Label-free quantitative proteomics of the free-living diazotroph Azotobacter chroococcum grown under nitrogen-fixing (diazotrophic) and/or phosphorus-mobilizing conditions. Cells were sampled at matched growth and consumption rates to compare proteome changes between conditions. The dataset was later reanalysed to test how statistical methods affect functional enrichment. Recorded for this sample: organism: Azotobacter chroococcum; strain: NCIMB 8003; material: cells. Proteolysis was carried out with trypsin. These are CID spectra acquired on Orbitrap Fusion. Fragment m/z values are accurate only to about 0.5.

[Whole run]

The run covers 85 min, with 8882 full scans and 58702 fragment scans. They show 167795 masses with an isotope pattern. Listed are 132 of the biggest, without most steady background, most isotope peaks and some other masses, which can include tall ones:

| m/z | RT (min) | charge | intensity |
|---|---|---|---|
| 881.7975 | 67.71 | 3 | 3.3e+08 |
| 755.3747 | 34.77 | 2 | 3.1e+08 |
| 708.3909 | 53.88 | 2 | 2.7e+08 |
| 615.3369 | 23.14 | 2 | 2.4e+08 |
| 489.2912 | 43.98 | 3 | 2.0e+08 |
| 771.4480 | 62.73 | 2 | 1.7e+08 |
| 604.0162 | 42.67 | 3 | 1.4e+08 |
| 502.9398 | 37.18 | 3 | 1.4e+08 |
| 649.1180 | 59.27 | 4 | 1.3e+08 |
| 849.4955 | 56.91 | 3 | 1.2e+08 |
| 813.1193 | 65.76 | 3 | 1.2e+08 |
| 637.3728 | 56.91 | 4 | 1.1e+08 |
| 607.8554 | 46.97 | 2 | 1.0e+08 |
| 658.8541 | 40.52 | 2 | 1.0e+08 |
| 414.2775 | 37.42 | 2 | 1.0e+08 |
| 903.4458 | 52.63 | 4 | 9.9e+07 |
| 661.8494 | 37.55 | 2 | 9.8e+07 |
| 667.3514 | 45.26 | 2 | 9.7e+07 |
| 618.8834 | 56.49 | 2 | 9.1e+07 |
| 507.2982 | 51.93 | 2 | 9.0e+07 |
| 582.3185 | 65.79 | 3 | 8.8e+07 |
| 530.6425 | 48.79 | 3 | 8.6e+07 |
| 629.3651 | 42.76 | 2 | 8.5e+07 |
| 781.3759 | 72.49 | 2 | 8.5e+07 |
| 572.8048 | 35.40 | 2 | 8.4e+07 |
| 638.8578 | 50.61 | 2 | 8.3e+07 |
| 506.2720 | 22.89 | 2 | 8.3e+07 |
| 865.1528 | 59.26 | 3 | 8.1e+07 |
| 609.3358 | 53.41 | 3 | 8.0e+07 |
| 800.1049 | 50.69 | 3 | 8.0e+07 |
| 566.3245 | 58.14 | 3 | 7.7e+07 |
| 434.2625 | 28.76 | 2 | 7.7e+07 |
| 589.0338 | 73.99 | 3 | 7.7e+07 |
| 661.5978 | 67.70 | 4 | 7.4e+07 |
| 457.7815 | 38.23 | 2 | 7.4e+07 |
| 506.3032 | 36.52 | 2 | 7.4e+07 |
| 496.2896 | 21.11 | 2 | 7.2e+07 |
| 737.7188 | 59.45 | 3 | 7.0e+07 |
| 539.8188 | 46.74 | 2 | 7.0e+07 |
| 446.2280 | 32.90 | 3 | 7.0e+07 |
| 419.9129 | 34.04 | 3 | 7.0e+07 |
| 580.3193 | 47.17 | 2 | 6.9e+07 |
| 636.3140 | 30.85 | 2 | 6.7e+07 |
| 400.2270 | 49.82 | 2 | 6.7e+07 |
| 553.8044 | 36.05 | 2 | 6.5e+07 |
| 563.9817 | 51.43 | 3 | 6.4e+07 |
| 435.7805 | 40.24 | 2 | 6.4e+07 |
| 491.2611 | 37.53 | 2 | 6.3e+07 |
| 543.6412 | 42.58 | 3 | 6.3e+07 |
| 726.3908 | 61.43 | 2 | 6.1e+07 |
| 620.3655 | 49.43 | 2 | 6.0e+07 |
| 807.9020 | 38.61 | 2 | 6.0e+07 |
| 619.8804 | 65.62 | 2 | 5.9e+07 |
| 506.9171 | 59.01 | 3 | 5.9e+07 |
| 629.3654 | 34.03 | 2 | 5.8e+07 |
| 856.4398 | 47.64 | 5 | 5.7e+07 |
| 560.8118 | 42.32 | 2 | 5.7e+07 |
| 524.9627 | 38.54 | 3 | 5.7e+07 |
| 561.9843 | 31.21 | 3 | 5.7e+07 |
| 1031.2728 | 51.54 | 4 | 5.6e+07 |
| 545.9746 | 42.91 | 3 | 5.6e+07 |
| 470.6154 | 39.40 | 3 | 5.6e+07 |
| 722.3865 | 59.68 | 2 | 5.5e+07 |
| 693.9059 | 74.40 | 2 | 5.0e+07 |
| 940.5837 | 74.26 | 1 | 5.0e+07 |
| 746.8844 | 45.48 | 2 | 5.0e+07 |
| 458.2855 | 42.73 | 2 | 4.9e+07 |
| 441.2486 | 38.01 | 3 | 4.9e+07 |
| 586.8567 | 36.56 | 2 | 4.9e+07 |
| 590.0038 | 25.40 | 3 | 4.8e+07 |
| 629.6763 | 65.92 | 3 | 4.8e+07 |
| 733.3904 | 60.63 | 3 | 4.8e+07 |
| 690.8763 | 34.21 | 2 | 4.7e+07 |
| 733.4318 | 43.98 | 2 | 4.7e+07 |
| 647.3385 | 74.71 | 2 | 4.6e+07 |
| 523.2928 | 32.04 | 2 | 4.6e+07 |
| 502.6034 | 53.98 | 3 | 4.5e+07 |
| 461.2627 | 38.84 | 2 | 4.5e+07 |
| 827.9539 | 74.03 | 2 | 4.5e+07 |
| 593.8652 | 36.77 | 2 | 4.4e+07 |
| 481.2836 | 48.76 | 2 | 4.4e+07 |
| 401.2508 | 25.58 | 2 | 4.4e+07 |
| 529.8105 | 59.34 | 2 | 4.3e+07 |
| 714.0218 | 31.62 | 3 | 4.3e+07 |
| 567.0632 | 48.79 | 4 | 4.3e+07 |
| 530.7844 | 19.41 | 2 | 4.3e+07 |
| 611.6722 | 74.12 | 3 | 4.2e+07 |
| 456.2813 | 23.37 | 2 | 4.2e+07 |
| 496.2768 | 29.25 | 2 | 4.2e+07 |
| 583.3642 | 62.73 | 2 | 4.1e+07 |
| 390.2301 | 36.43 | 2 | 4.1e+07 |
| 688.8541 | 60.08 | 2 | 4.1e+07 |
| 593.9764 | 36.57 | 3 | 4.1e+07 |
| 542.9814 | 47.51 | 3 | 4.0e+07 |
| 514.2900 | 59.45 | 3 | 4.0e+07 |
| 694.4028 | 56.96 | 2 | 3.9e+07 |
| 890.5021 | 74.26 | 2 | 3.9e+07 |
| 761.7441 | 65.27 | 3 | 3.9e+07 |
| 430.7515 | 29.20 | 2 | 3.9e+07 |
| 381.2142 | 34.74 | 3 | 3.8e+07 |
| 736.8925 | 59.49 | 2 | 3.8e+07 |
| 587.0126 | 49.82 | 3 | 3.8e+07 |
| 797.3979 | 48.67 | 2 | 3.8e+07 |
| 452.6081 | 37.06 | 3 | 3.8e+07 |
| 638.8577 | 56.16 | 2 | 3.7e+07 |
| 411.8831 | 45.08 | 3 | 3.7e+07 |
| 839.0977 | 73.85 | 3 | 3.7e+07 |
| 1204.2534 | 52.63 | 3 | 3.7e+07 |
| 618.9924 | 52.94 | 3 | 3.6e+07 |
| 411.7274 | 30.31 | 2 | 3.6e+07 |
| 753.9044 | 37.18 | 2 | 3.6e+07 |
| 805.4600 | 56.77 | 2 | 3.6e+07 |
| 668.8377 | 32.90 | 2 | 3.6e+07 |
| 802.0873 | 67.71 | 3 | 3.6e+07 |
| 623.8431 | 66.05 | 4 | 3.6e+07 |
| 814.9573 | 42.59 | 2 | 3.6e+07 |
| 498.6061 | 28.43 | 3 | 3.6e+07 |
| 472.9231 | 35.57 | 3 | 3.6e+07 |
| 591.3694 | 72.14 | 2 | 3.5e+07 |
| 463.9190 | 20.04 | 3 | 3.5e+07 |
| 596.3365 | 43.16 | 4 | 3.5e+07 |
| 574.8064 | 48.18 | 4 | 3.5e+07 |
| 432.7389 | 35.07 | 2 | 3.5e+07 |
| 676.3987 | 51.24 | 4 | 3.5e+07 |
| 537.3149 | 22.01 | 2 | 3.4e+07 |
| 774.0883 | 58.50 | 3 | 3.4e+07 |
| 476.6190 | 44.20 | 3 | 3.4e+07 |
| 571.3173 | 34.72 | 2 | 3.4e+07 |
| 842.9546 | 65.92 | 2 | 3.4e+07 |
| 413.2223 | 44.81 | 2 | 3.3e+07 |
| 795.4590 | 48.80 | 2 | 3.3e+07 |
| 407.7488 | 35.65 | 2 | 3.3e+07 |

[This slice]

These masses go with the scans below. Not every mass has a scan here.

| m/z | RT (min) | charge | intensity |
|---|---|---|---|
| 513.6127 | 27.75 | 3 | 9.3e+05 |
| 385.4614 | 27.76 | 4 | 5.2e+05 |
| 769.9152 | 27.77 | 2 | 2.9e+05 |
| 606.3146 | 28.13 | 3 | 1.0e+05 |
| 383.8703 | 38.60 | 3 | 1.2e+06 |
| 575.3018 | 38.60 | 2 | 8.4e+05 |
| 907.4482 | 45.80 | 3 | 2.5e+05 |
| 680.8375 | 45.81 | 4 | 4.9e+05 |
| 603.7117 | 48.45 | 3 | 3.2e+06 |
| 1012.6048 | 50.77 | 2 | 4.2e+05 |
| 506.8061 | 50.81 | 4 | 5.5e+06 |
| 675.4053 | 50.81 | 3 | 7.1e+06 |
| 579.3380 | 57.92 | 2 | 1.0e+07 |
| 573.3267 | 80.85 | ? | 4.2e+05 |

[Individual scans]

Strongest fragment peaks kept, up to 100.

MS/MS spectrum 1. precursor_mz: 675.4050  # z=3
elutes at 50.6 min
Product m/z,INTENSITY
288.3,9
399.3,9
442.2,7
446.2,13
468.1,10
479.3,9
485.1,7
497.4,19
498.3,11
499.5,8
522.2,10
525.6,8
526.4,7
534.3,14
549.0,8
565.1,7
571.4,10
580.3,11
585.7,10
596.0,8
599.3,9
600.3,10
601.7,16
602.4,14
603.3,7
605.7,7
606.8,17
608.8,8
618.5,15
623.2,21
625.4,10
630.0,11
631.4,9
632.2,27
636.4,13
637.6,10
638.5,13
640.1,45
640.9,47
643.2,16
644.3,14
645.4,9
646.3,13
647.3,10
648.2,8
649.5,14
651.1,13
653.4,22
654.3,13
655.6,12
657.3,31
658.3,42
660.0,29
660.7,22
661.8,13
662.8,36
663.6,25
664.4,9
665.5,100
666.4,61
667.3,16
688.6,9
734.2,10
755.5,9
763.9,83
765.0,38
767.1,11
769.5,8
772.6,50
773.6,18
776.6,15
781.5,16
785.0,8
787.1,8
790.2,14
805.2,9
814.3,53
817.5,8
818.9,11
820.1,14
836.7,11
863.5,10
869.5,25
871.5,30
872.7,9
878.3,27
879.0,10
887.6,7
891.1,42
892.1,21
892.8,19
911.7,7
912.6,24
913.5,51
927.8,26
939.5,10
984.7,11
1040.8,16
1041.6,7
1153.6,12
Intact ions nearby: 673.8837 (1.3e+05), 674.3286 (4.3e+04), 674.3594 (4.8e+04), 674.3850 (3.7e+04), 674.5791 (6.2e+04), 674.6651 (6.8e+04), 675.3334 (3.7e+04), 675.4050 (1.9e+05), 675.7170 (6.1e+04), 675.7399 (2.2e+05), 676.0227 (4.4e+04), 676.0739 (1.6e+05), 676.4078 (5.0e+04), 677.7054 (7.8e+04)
Assigned peaks: y4 (446.2); y5 (602.4); y7 (772.6); y8 (871.5); y9 (984.7); y11 2+ (606.8); y15 2+ (814.3); y16 2+ (878.3); y17 2+ (927.8); b5 (497.4); b9 (911.7); b11 (1153.6); b15 2+ (790.2); b18 2+ (939.5); b5-H2O (479.3); b7-H2O (665.5); y7-NH3 or y14-H2O 2+ (755.5); y5 isotope (603.3); y7 isotope (773.6); y8 isotope (872.7)
Likeliest peptide: GIVKVGEEVEIVGIRPTTK
Probability correct: 99%

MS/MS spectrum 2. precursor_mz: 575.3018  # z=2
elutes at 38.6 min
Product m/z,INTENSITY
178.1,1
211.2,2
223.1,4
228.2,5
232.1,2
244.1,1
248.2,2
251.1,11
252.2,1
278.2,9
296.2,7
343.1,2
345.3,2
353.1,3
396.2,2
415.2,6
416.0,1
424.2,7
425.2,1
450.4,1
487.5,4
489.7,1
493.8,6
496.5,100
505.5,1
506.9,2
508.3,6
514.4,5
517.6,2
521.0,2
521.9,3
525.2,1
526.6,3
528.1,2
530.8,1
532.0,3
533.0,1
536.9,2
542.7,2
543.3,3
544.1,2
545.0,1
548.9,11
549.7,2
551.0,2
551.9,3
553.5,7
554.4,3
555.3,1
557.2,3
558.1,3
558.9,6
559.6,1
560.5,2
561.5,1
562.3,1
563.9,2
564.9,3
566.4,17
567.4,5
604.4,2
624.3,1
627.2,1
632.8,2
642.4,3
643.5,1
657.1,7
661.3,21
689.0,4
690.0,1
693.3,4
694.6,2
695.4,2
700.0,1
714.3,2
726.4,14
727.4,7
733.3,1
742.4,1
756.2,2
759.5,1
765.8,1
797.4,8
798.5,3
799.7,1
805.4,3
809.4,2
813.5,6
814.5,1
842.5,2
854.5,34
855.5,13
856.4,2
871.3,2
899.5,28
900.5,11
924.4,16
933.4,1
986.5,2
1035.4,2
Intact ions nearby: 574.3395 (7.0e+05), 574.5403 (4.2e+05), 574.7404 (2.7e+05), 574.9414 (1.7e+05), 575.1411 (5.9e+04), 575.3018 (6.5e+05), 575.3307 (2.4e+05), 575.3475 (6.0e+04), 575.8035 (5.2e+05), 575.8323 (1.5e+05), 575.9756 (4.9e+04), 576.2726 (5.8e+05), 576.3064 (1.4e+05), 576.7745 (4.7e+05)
Assigned peaks: y3 (345.3); y4 (508.3); y6 (726.4); y7 (797.4); y8 (854.5); y9 2+ (496.5); b3 (296.2); b4 (353.1); b5 (424.2); b7 (642.4); b8 (805.4); b3-H2O (278.2); a6 (543.3); prec-H2O 2+ (566.4); b5 isotope (425.2); b7 isotope (643.5); y6 isotope (727.4); y7 isotope (798.5); y8 isotope (855.5)
Likeliest peptide: SAHGAFAYLGR
Probability correct: 99%

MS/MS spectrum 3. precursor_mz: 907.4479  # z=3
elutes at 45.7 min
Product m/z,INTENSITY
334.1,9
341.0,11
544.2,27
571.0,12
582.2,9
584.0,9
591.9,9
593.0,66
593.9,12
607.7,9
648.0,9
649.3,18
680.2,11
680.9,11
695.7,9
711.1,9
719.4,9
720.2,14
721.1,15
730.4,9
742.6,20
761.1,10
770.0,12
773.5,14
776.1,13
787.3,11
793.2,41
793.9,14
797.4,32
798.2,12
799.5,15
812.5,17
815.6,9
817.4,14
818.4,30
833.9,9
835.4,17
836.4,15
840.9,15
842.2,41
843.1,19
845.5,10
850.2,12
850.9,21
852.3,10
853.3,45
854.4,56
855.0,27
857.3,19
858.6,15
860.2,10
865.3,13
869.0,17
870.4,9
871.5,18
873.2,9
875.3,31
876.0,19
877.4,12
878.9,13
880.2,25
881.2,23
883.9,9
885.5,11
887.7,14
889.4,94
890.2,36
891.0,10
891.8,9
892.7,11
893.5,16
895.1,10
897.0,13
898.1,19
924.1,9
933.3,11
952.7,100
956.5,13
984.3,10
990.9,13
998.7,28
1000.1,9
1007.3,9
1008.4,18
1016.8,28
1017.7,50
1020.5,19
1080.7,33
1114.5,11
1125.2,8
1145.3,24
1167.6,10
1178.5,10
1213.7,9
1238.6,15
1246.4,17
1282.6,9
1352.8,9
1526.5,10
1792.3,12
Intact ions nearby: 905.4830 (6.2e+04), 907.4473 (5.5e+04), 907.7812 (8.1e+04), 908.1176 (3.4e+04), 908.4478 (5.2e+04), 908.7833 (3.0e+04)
Assigned peaks: y10 2+ (593.0); y13 2+ (742.6); y14 2+ (793.2); y16 2+ (924.1); y17 2+ (952.7); y18 2+ (1016.8); y19 2+ (1080.7); y20 2+ (1145.3); y21 3+ (797.4); b12 2+ (648.0); y10-NH3 (1167.6); b8-NH3 (857.3); b9-NH3 (1020.5); b5-NH3 or y9 2+ (544.2); b7 or b15 2+ (817.4); y6 or y15 2+ (842.2)
Likeliest peptide: NTDTEKQGYVTGLEPGTSFSYNRR
Probability correct: 99%

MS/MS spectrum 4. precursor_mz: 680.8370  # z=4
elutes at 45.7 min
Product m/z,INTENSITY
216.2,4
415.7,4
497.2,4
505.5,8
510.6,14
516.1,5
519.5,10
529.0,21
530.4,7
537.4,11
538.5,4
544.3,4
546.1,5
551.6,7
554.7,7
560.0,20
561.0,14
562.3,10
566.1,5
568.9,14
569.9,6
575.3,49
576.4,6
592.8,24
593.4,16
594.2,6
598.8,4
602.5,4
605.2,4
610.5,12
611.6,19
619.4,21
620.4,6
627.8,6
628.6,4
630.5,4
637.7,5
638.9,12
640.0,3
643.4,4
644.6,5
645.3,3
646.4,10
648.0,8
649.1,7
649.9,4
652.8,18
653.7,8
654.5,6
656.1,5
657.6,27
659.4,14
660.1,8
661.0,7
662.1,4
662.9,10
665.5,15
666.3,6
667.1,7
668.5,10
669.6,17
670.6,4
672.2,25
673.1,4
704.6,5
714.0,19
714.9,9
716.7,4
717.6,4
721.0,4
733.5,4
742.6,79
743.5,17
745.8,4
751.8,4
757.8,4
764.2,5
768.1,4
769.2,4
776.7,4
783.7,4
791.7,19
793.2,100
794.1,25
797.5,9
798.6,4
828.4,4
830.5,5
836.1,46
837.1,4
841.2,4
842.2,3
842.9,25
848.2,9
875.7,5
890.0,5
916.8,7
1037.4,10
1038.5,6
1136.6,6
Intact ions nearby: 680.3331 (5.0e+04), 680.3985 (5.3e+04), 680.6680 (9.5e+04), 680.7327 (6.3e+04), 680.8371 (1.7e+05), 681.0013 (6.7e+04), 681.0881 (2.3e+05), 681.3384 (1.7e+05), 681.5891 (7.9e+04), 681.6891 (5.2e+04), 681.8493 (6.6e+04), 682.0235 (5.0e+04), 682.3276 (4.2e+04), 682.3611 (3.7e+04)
The same neutral mass as scan 3, at another charge and at about the same time. The peaks in common include that scan's y10 2+, y13 2+, y14 2+ and y21 3+.
Assigned peaks: y10 2+ (592.8); y11 2+ (657.6); y12 2+ (714.0); y13 2+ (742.6); y14 2+ (793.2); y14 3+ (529.0); y15 3+ (562.3); y21 3+ (797.5); y22 3+ (836.1); b2 (216.2); b9 (1037.4); b9 2+ (519.5); b10 (1136.6); b10 2+ (568.9); b11 2+ (619.4); b12-H2O 2+ (638.9); b9 isotope (1038.5)
Likeliest peptide: NTDTEKQGYVTGLEPGTSFSYNRR
Probability correct: 99%

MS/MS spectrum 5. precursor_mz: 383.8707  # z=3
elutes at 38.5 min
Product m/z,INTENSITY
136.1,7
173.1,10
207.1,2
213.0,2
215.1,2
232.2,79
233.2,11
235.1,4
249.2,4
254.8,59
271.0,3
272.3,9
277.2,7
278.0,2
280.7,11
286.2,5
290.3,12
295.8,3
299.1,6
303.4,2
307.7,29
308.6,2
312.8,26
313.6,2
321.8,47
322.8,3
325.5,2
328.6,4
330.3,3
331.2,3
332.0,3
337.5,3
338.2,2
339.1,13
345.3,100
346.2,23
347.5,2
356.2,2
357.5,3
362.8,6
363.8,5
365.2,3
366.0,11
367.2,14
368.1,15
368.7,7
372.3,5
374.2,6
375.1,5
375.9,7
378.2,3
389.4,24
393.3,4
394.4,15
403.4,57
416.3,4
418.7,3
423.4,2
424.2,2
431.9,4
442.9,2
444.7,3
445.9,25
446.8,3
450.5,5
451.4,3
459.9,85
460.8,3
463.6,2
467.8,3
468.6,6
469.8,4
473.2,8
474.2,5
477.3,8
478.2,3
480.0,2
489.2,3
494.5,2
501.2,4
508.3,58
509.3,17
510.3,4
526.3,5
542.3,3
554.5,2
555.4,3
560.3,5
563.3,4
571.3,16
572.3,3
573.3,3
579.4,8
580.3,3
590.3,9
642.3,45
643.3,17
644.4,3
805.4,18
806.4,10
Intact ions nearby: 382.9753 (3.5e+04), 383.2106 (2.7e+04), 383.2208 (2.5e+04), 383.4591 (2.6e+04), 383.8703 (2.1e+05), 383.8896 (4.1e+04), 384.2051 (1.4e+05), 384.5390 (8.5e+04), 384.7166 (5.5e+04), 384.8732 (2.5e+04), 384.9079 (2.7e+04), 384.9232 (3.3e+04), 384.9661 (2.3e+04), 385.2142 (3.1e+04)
The same neutral mass as scan 2, at another charge and at about the same time. Shared peaks include scan 2's b5, b7, b8, y3 and y4.
Assigned peaks: y2 (232.2); y3 (345.3); y3 2+ (173.1); y4 (508.3); y4 2+ (254.8); y5 (579.4); y5 2+ (290.3); b5 (424.2); b6 (571.3); b7 (642.3); b7 2+ (321.8); b8 (805.4); b8 2+ (403.4); b9 2+ (459.9); b7-H2O 2+ (312.8); b8-H2O 2+ (394.4); immonium Y (136.1); y4 isotope (509.3); b6 isotope (572.3); y5 isotope (580.3); b7 isotope (643.3); b8 isotope (806.4)
Likeliest peptide: SAHGAFAYLGR
Probability correct: 98%

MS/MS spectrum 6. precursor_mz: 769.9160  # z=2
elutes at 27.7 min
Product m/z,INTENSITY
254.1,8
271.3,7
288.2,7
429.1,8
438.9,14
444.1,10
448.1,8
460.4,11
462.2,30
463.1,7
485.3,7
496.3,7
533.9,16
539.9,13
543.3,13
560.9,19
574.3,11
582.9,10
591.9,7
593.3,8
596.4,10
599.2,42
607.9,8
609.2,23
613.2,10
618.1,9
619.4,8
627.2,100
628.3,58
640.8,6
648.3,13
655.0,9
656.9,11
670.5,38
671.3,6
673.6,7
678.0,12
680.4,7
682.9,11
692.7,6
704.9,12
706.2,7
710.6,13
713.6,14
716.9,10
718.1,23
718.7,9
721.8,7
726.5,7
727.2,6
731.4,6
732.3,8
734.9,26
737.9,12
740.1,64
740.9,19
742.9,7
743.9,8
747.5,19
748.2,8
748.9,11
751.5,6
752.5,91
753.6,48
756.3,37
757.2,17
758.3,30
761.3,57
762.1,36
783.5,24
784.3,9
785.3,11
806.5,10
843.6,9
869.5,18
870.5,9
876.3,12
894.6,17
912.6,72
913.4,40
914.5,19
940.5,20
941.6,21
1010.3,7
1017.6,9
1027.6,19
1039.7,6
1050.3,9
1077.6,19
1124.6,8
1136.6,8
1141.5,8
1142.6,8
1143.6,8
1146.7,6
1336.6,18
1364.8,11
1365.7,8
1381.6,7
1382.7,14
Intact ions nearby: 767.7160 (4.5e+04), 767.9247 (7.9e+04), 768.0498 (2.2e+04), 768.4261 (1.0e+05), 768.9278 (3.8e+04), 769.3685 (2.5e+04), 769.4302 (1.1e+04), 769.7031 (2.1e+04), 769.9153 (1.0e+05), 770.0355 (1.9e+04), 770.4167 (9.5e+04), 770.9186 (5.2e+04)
Assigned peaks: y2 (288.2); y4 (462.2); y5 (599.2); y6 (670.5); y7 (783.5); y8 (912.6); y9 (1027.6); y10 (1141.5); y12 2+ (678.0); b6 (627.2); b7 (756.3); b8 (869.5); b9 (940.5); b10 (1077.6); b13 (1364.8); y2-NH3 (271.3); y10-NH3 (1124.6); b6-H2O (609.2); b11-H2O (1146.7); y12-H2O or a13 (1336.6); prec-H2O 2+ (761.3); y4 isotope (463.1); y6 isotope (671.3); b7 isotope (757.2); b8 isotope (870.5); y8 isotope (913.4); b13 isotope (1365.7)
Likeliest peptide: ALGRNDELAHSSIR
Probability correct: 99%

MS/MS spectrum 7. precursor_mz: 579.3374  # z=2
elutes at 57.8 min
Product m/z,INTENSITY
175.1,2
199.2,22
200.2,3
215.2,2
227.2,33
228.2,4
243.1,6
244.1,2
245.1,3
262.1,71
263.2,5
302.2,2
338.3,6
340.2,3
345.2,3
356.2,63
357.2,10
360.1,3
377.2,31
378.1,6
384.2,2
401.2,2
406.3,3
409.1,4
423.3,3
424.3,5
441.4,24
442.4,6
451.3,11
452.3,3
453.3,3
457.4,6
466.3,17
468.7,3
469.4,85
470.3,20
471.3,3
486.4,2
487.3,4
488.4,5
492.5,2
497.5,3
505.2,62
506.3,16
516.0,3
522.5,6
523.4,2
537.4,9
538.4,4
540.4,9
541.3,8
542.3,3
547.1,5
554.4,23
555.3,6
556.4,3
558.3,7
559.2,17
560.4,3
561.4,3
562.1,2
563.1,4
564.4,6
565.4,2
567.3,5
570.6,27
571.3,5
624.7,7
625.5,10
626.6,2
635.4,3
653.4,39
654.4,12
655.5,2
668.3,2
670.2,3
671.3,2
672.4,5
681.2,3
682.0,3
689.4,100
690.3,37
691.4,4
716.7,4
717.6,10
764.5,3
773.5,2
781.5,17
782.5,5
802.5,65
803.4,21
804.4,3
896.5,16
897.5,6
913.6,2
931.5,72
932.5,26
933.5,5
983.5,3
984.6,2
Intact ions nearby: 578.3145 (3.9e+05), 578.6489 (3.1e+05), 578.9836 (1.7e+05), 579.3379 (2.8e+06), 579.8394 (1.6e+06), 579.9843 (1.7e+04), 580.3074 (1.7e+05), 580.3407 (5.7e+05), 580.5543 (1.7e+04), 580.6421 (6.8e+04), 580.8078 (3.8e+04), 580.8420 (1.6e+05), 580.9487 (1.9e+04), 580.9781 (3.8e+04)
Assigned peaks: y1 (175.1); y2 (262.1); y3 (377.2); y4 (505.2); y6 (689.4); y7 (802.5); y8 (931.5); y8 2+ (466.3); b2 (227.2); b3 (356.2); b4 (469.4); b6 (653.4); b7 (781.5); b8 (896.5); b9 (983.5); y2-NH3 (245.1); y4-H2O (487.3); y5-H2O (558.3); y5-NH3 (559.2); y8-H2O (913.6); b3-H2O (338.3); b4-H2O (451.3); b5-H2O (564.4); b6-H2O (635.4); b7-NH3 (764.5); a2 (199.2); a4 (441.4); a5 (554.4); prec-H2O 2+ (570.6); b3 isotope (357.2); y3 isotope (378.1); b4 isotope (470.3); y4 isotope (506.3); y5-NH3 isotope (560.4); b5-H2O isotope (565.4); b6 isotope (654.4); y6 isotope (690.3); b7 isotope (782.5); y7 isotope (803.4); b8 isotope (897.5); y8 isotope (932.5); b9 isotope (984.6)
Likeliest peptide: LLEILAQDSR
Probability correct: 99%

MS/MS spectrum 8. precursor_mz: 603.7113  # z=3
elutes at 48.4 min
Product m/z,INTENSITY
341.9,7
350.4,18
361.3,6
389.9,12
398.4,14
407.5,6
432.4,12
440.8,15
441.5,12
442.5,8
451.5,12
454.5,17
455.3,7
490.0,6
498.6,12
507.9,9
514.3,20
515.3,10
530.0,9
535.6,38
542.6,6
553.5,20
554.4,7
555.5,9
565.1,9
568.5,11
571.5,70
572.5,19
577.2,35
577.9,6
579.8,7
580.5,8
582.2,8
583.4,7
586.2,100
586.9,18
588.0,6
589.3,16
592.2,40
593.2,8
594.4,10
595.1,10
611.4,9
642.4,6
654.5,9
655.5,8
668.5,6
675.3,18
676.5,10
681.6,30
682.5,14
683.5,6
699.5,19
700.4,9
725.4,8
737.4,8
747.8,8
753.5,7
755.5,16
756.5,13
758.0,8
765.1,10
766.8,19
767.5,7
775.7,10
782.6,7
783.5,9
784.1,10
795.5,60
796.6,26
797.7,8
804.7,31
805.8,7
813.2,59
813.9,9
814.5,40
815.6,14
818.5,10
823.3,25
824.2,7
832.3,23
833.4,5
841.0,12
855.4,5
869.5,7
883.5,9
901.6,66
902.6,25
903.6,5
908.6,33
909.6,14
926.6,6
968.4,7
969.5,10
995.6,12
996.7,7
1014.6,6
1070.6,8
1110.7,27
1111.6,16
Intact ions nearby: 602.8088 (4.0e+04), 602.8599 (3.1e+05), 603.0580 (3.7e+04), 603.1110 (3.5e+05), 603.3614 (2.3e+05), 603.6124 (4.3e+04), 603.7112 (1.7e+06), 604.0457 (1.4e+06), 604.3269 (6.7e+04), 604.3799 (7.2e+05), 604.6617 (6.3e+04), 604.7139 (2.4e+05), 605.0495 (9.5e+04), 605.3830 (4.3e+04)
Assigned peaks: y3 (361.3); y5 (571.5); y6 (699.5); y6 2+ (350.4); y7 (814.5); y8 (901.6); y8 2+ (451.5); y9 (1014.6); y9 2+ (507.9); y10 2+ (565.1); y14 2+ (813.2); y15 2+ (869.5); b6 (681.6); b7 (795.5); b7 2+ (398.4); b8 (908.6); b9 (995.6); b10 (1110.7); b12 2+ (668.5); b14 2+ (775.7); b15 2+ (832.3); b5 or y5-H2O (553.5); y5 isotope (572.5); y6 isotope (700.4); y7 isotope (815.6); y8 isotope (902.6); b8 isotope (909.6); b10 isotope (1111.6)
Likeliest peptide: ALLRVQNLSDKPLTLK
Probability correct: 99%

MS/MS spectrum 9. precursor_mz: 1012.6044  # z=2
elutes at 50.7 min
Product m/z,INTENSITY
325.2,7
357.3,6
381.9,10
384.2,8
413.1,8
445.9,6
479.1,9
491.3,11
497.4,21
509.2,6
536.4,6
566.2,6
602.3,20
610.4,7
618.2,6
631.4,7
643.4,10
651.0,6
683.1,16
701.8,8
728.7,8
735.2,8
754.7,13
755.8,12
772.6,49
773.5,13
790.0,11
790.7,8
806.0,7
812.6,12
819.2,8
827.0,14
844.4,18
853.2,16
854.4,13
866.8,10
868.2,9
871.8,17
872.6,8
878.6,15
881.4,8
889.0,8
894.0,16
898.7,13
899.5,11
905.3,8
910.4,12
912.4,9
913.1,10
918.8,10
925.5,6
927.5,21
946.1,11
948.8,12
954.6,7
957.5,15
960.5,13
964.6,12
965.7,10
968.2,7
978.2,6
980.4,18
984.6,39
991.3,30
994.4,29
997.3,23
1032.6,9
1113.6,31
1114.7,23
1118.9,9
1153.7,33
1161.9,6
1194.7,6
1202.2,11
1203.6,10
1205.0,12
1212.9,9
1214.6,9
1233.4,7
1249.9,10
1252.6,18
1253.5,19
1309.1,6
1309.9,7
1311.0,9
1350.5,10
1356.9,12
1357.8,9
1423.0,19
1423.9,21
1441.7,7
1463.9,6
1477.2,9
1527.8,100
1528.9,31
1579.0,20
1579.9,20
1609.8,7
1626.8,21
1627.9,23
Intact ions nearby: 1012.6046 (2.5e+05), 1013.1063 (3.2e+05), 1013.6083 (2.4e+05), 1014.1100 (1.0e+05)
The same neutral mass as scan 1, in a different charge state and at about the same time. Shared peaks include scan 1's b5, b11, y5, y7, y8, y9 and y17 2+.
Assigned peaks: y5 (602.3); y7 (772.6); y8 (871.8); y9 (984.6); y10 (1113.6); y11 (1212.9); y14 (1527.8); y15 (1626.8); y17 2+ (927.5); b5 (497.4); b8 (812.6); b11 (1153.7); b12 (1252.6); b13 (1309.9); b14 (1423.0); b15 (1579.0); b17 2+ (889.0); y11-H2O (1194.7); y15-NH3 (1609.8); b6-H2O (536.4); y7 isotope (773.5); y8 isotope (872.6); y10 isotope (1114.7); b14 isotope (1423.9); y14 isotope (1528.9); b15 isotope (1579.9); y15 isotope (1627.9)
Likeliest peptide: GIVKVGEEVEIVGIRPTTK
Probability correct: 99%

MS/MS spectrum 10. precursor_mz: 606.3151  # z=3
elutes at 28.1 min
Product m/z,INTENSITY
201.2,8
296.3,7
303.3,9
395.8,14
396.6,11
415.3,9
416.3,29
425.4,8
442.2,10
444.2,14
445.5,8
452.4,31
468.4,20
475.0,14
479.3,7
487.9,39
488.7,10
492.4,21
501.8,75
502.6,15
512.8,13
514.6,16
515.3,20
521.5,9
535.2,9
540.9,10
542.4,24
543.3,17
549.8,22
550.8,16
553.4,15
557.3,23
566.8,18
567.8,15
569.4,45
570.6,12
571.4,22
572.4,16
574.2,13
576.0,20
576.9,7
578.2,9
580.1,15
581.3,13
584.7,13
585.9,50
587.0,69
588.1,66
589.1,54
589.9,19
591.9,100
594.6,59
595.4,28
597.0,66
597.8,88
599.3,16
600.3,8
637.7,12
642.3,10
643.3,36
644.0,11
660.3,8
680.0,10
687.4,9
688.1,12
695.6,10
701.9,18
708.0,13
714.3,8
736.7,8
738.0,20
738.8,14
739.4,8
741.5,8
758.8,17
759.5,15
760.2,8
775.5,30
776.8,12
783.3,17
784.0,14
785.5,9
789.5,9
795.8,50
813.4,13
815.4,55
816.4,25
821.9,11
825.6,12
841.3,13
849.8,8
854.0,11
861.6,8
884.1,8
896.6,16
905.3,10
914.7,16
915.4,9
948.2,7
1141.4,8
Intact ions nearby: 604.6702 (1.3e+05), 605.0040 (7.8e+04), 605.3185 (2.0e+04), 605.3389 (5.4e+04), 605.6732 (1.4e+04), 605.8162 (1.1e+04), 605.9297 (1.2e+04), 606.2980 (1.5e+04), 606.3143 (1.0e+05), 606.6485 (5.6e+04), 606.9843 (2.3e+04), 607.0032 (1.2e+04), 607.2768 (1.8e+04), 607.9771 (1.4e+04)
Assigned peaks: y2 (303.3); y3 (416.3); y4 (515.3); y5 (643.3); y7 (815.4); y8 (914.7); y12 2+ (687.4); y13 2+ (738.0); y14 2+ (795.8); b4 (444.2); b7 (775.5); b8 2+ (452.4); b9 2+ (501.8); b15 2+ (821.9); y6-NH3 (741.5); y7 isotope (816.4)
Likeliest peptide: INDTHGHQVGDQVLQR
Probability correct: 99%

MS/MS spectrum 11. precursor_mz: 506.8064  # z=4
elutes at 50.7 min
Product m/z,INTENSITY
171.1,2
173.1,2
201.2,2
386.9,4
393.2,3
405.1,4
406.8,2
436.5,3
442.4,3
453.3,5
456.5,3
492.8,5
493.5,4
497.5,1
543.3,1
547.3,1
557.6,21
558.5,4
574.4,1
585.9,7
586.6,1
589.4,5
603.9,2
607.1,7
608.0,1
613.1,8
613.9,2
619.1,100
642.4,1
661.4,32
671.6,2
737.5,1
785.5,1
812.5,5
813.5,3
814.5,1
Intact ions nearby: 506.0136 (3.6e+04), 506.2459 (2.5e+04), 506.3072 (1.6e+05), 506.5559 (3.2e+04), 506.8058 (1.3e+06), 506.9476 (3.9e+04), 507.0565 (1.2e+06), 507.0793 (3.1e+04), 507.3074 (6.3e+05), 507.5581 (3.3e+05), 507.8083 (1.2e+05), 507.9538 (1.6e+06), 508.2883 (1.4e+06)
Assigned peaks: y7 2+ (386.9); y9 2+ (492.8); y10 2+ (557.6); y11 2+ (607.1); y11 3+ (405.1); y12 2+ (671.6); y16 3+ (585.9); y17 3+ (619.1); b8 (812.5); b9 2+ (456.5); b8 isotope (813.5)
Likeliest peptide: GIVKVGEEVEIVGIRPTTK
Probability correct: 99%

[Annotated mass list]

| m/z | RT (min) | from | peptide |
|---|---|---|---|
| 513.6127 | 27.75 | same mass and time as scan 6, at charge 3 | ALGRNDELAHSSIR |
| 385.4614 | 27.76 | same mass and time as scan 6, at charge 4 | ALGRNDELAHSSIR |
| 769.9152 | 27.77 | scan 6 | ALGRNDELAHSSIR |
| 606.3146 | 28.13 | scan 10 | INDTHGHQVGDQVLQR |
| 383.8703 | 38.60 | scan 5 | SAHGAFAYLGR |
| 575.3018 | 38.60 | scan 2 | SAHGAFAYLGR |
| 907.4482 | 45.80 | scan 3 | NTDTEKQGYVTGLEPGTSFSYNRR |
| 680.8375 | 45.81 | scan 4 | NTDTEKQGYVTGLEPGTSFSYNRR |
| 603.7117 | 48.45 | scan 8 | ALLRVQNLSDKPLTLK |
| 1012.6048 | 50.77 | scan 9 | GIVKVGEEVEIVGIRPTTK |
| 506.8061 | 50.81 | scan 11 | GIVKVGEEVEIVGIRPTTK |
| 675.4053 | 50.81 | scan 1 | GIVKVGEEVEIVGIRPTTK |
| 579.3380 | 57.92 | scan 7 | LLEILAQDSR |
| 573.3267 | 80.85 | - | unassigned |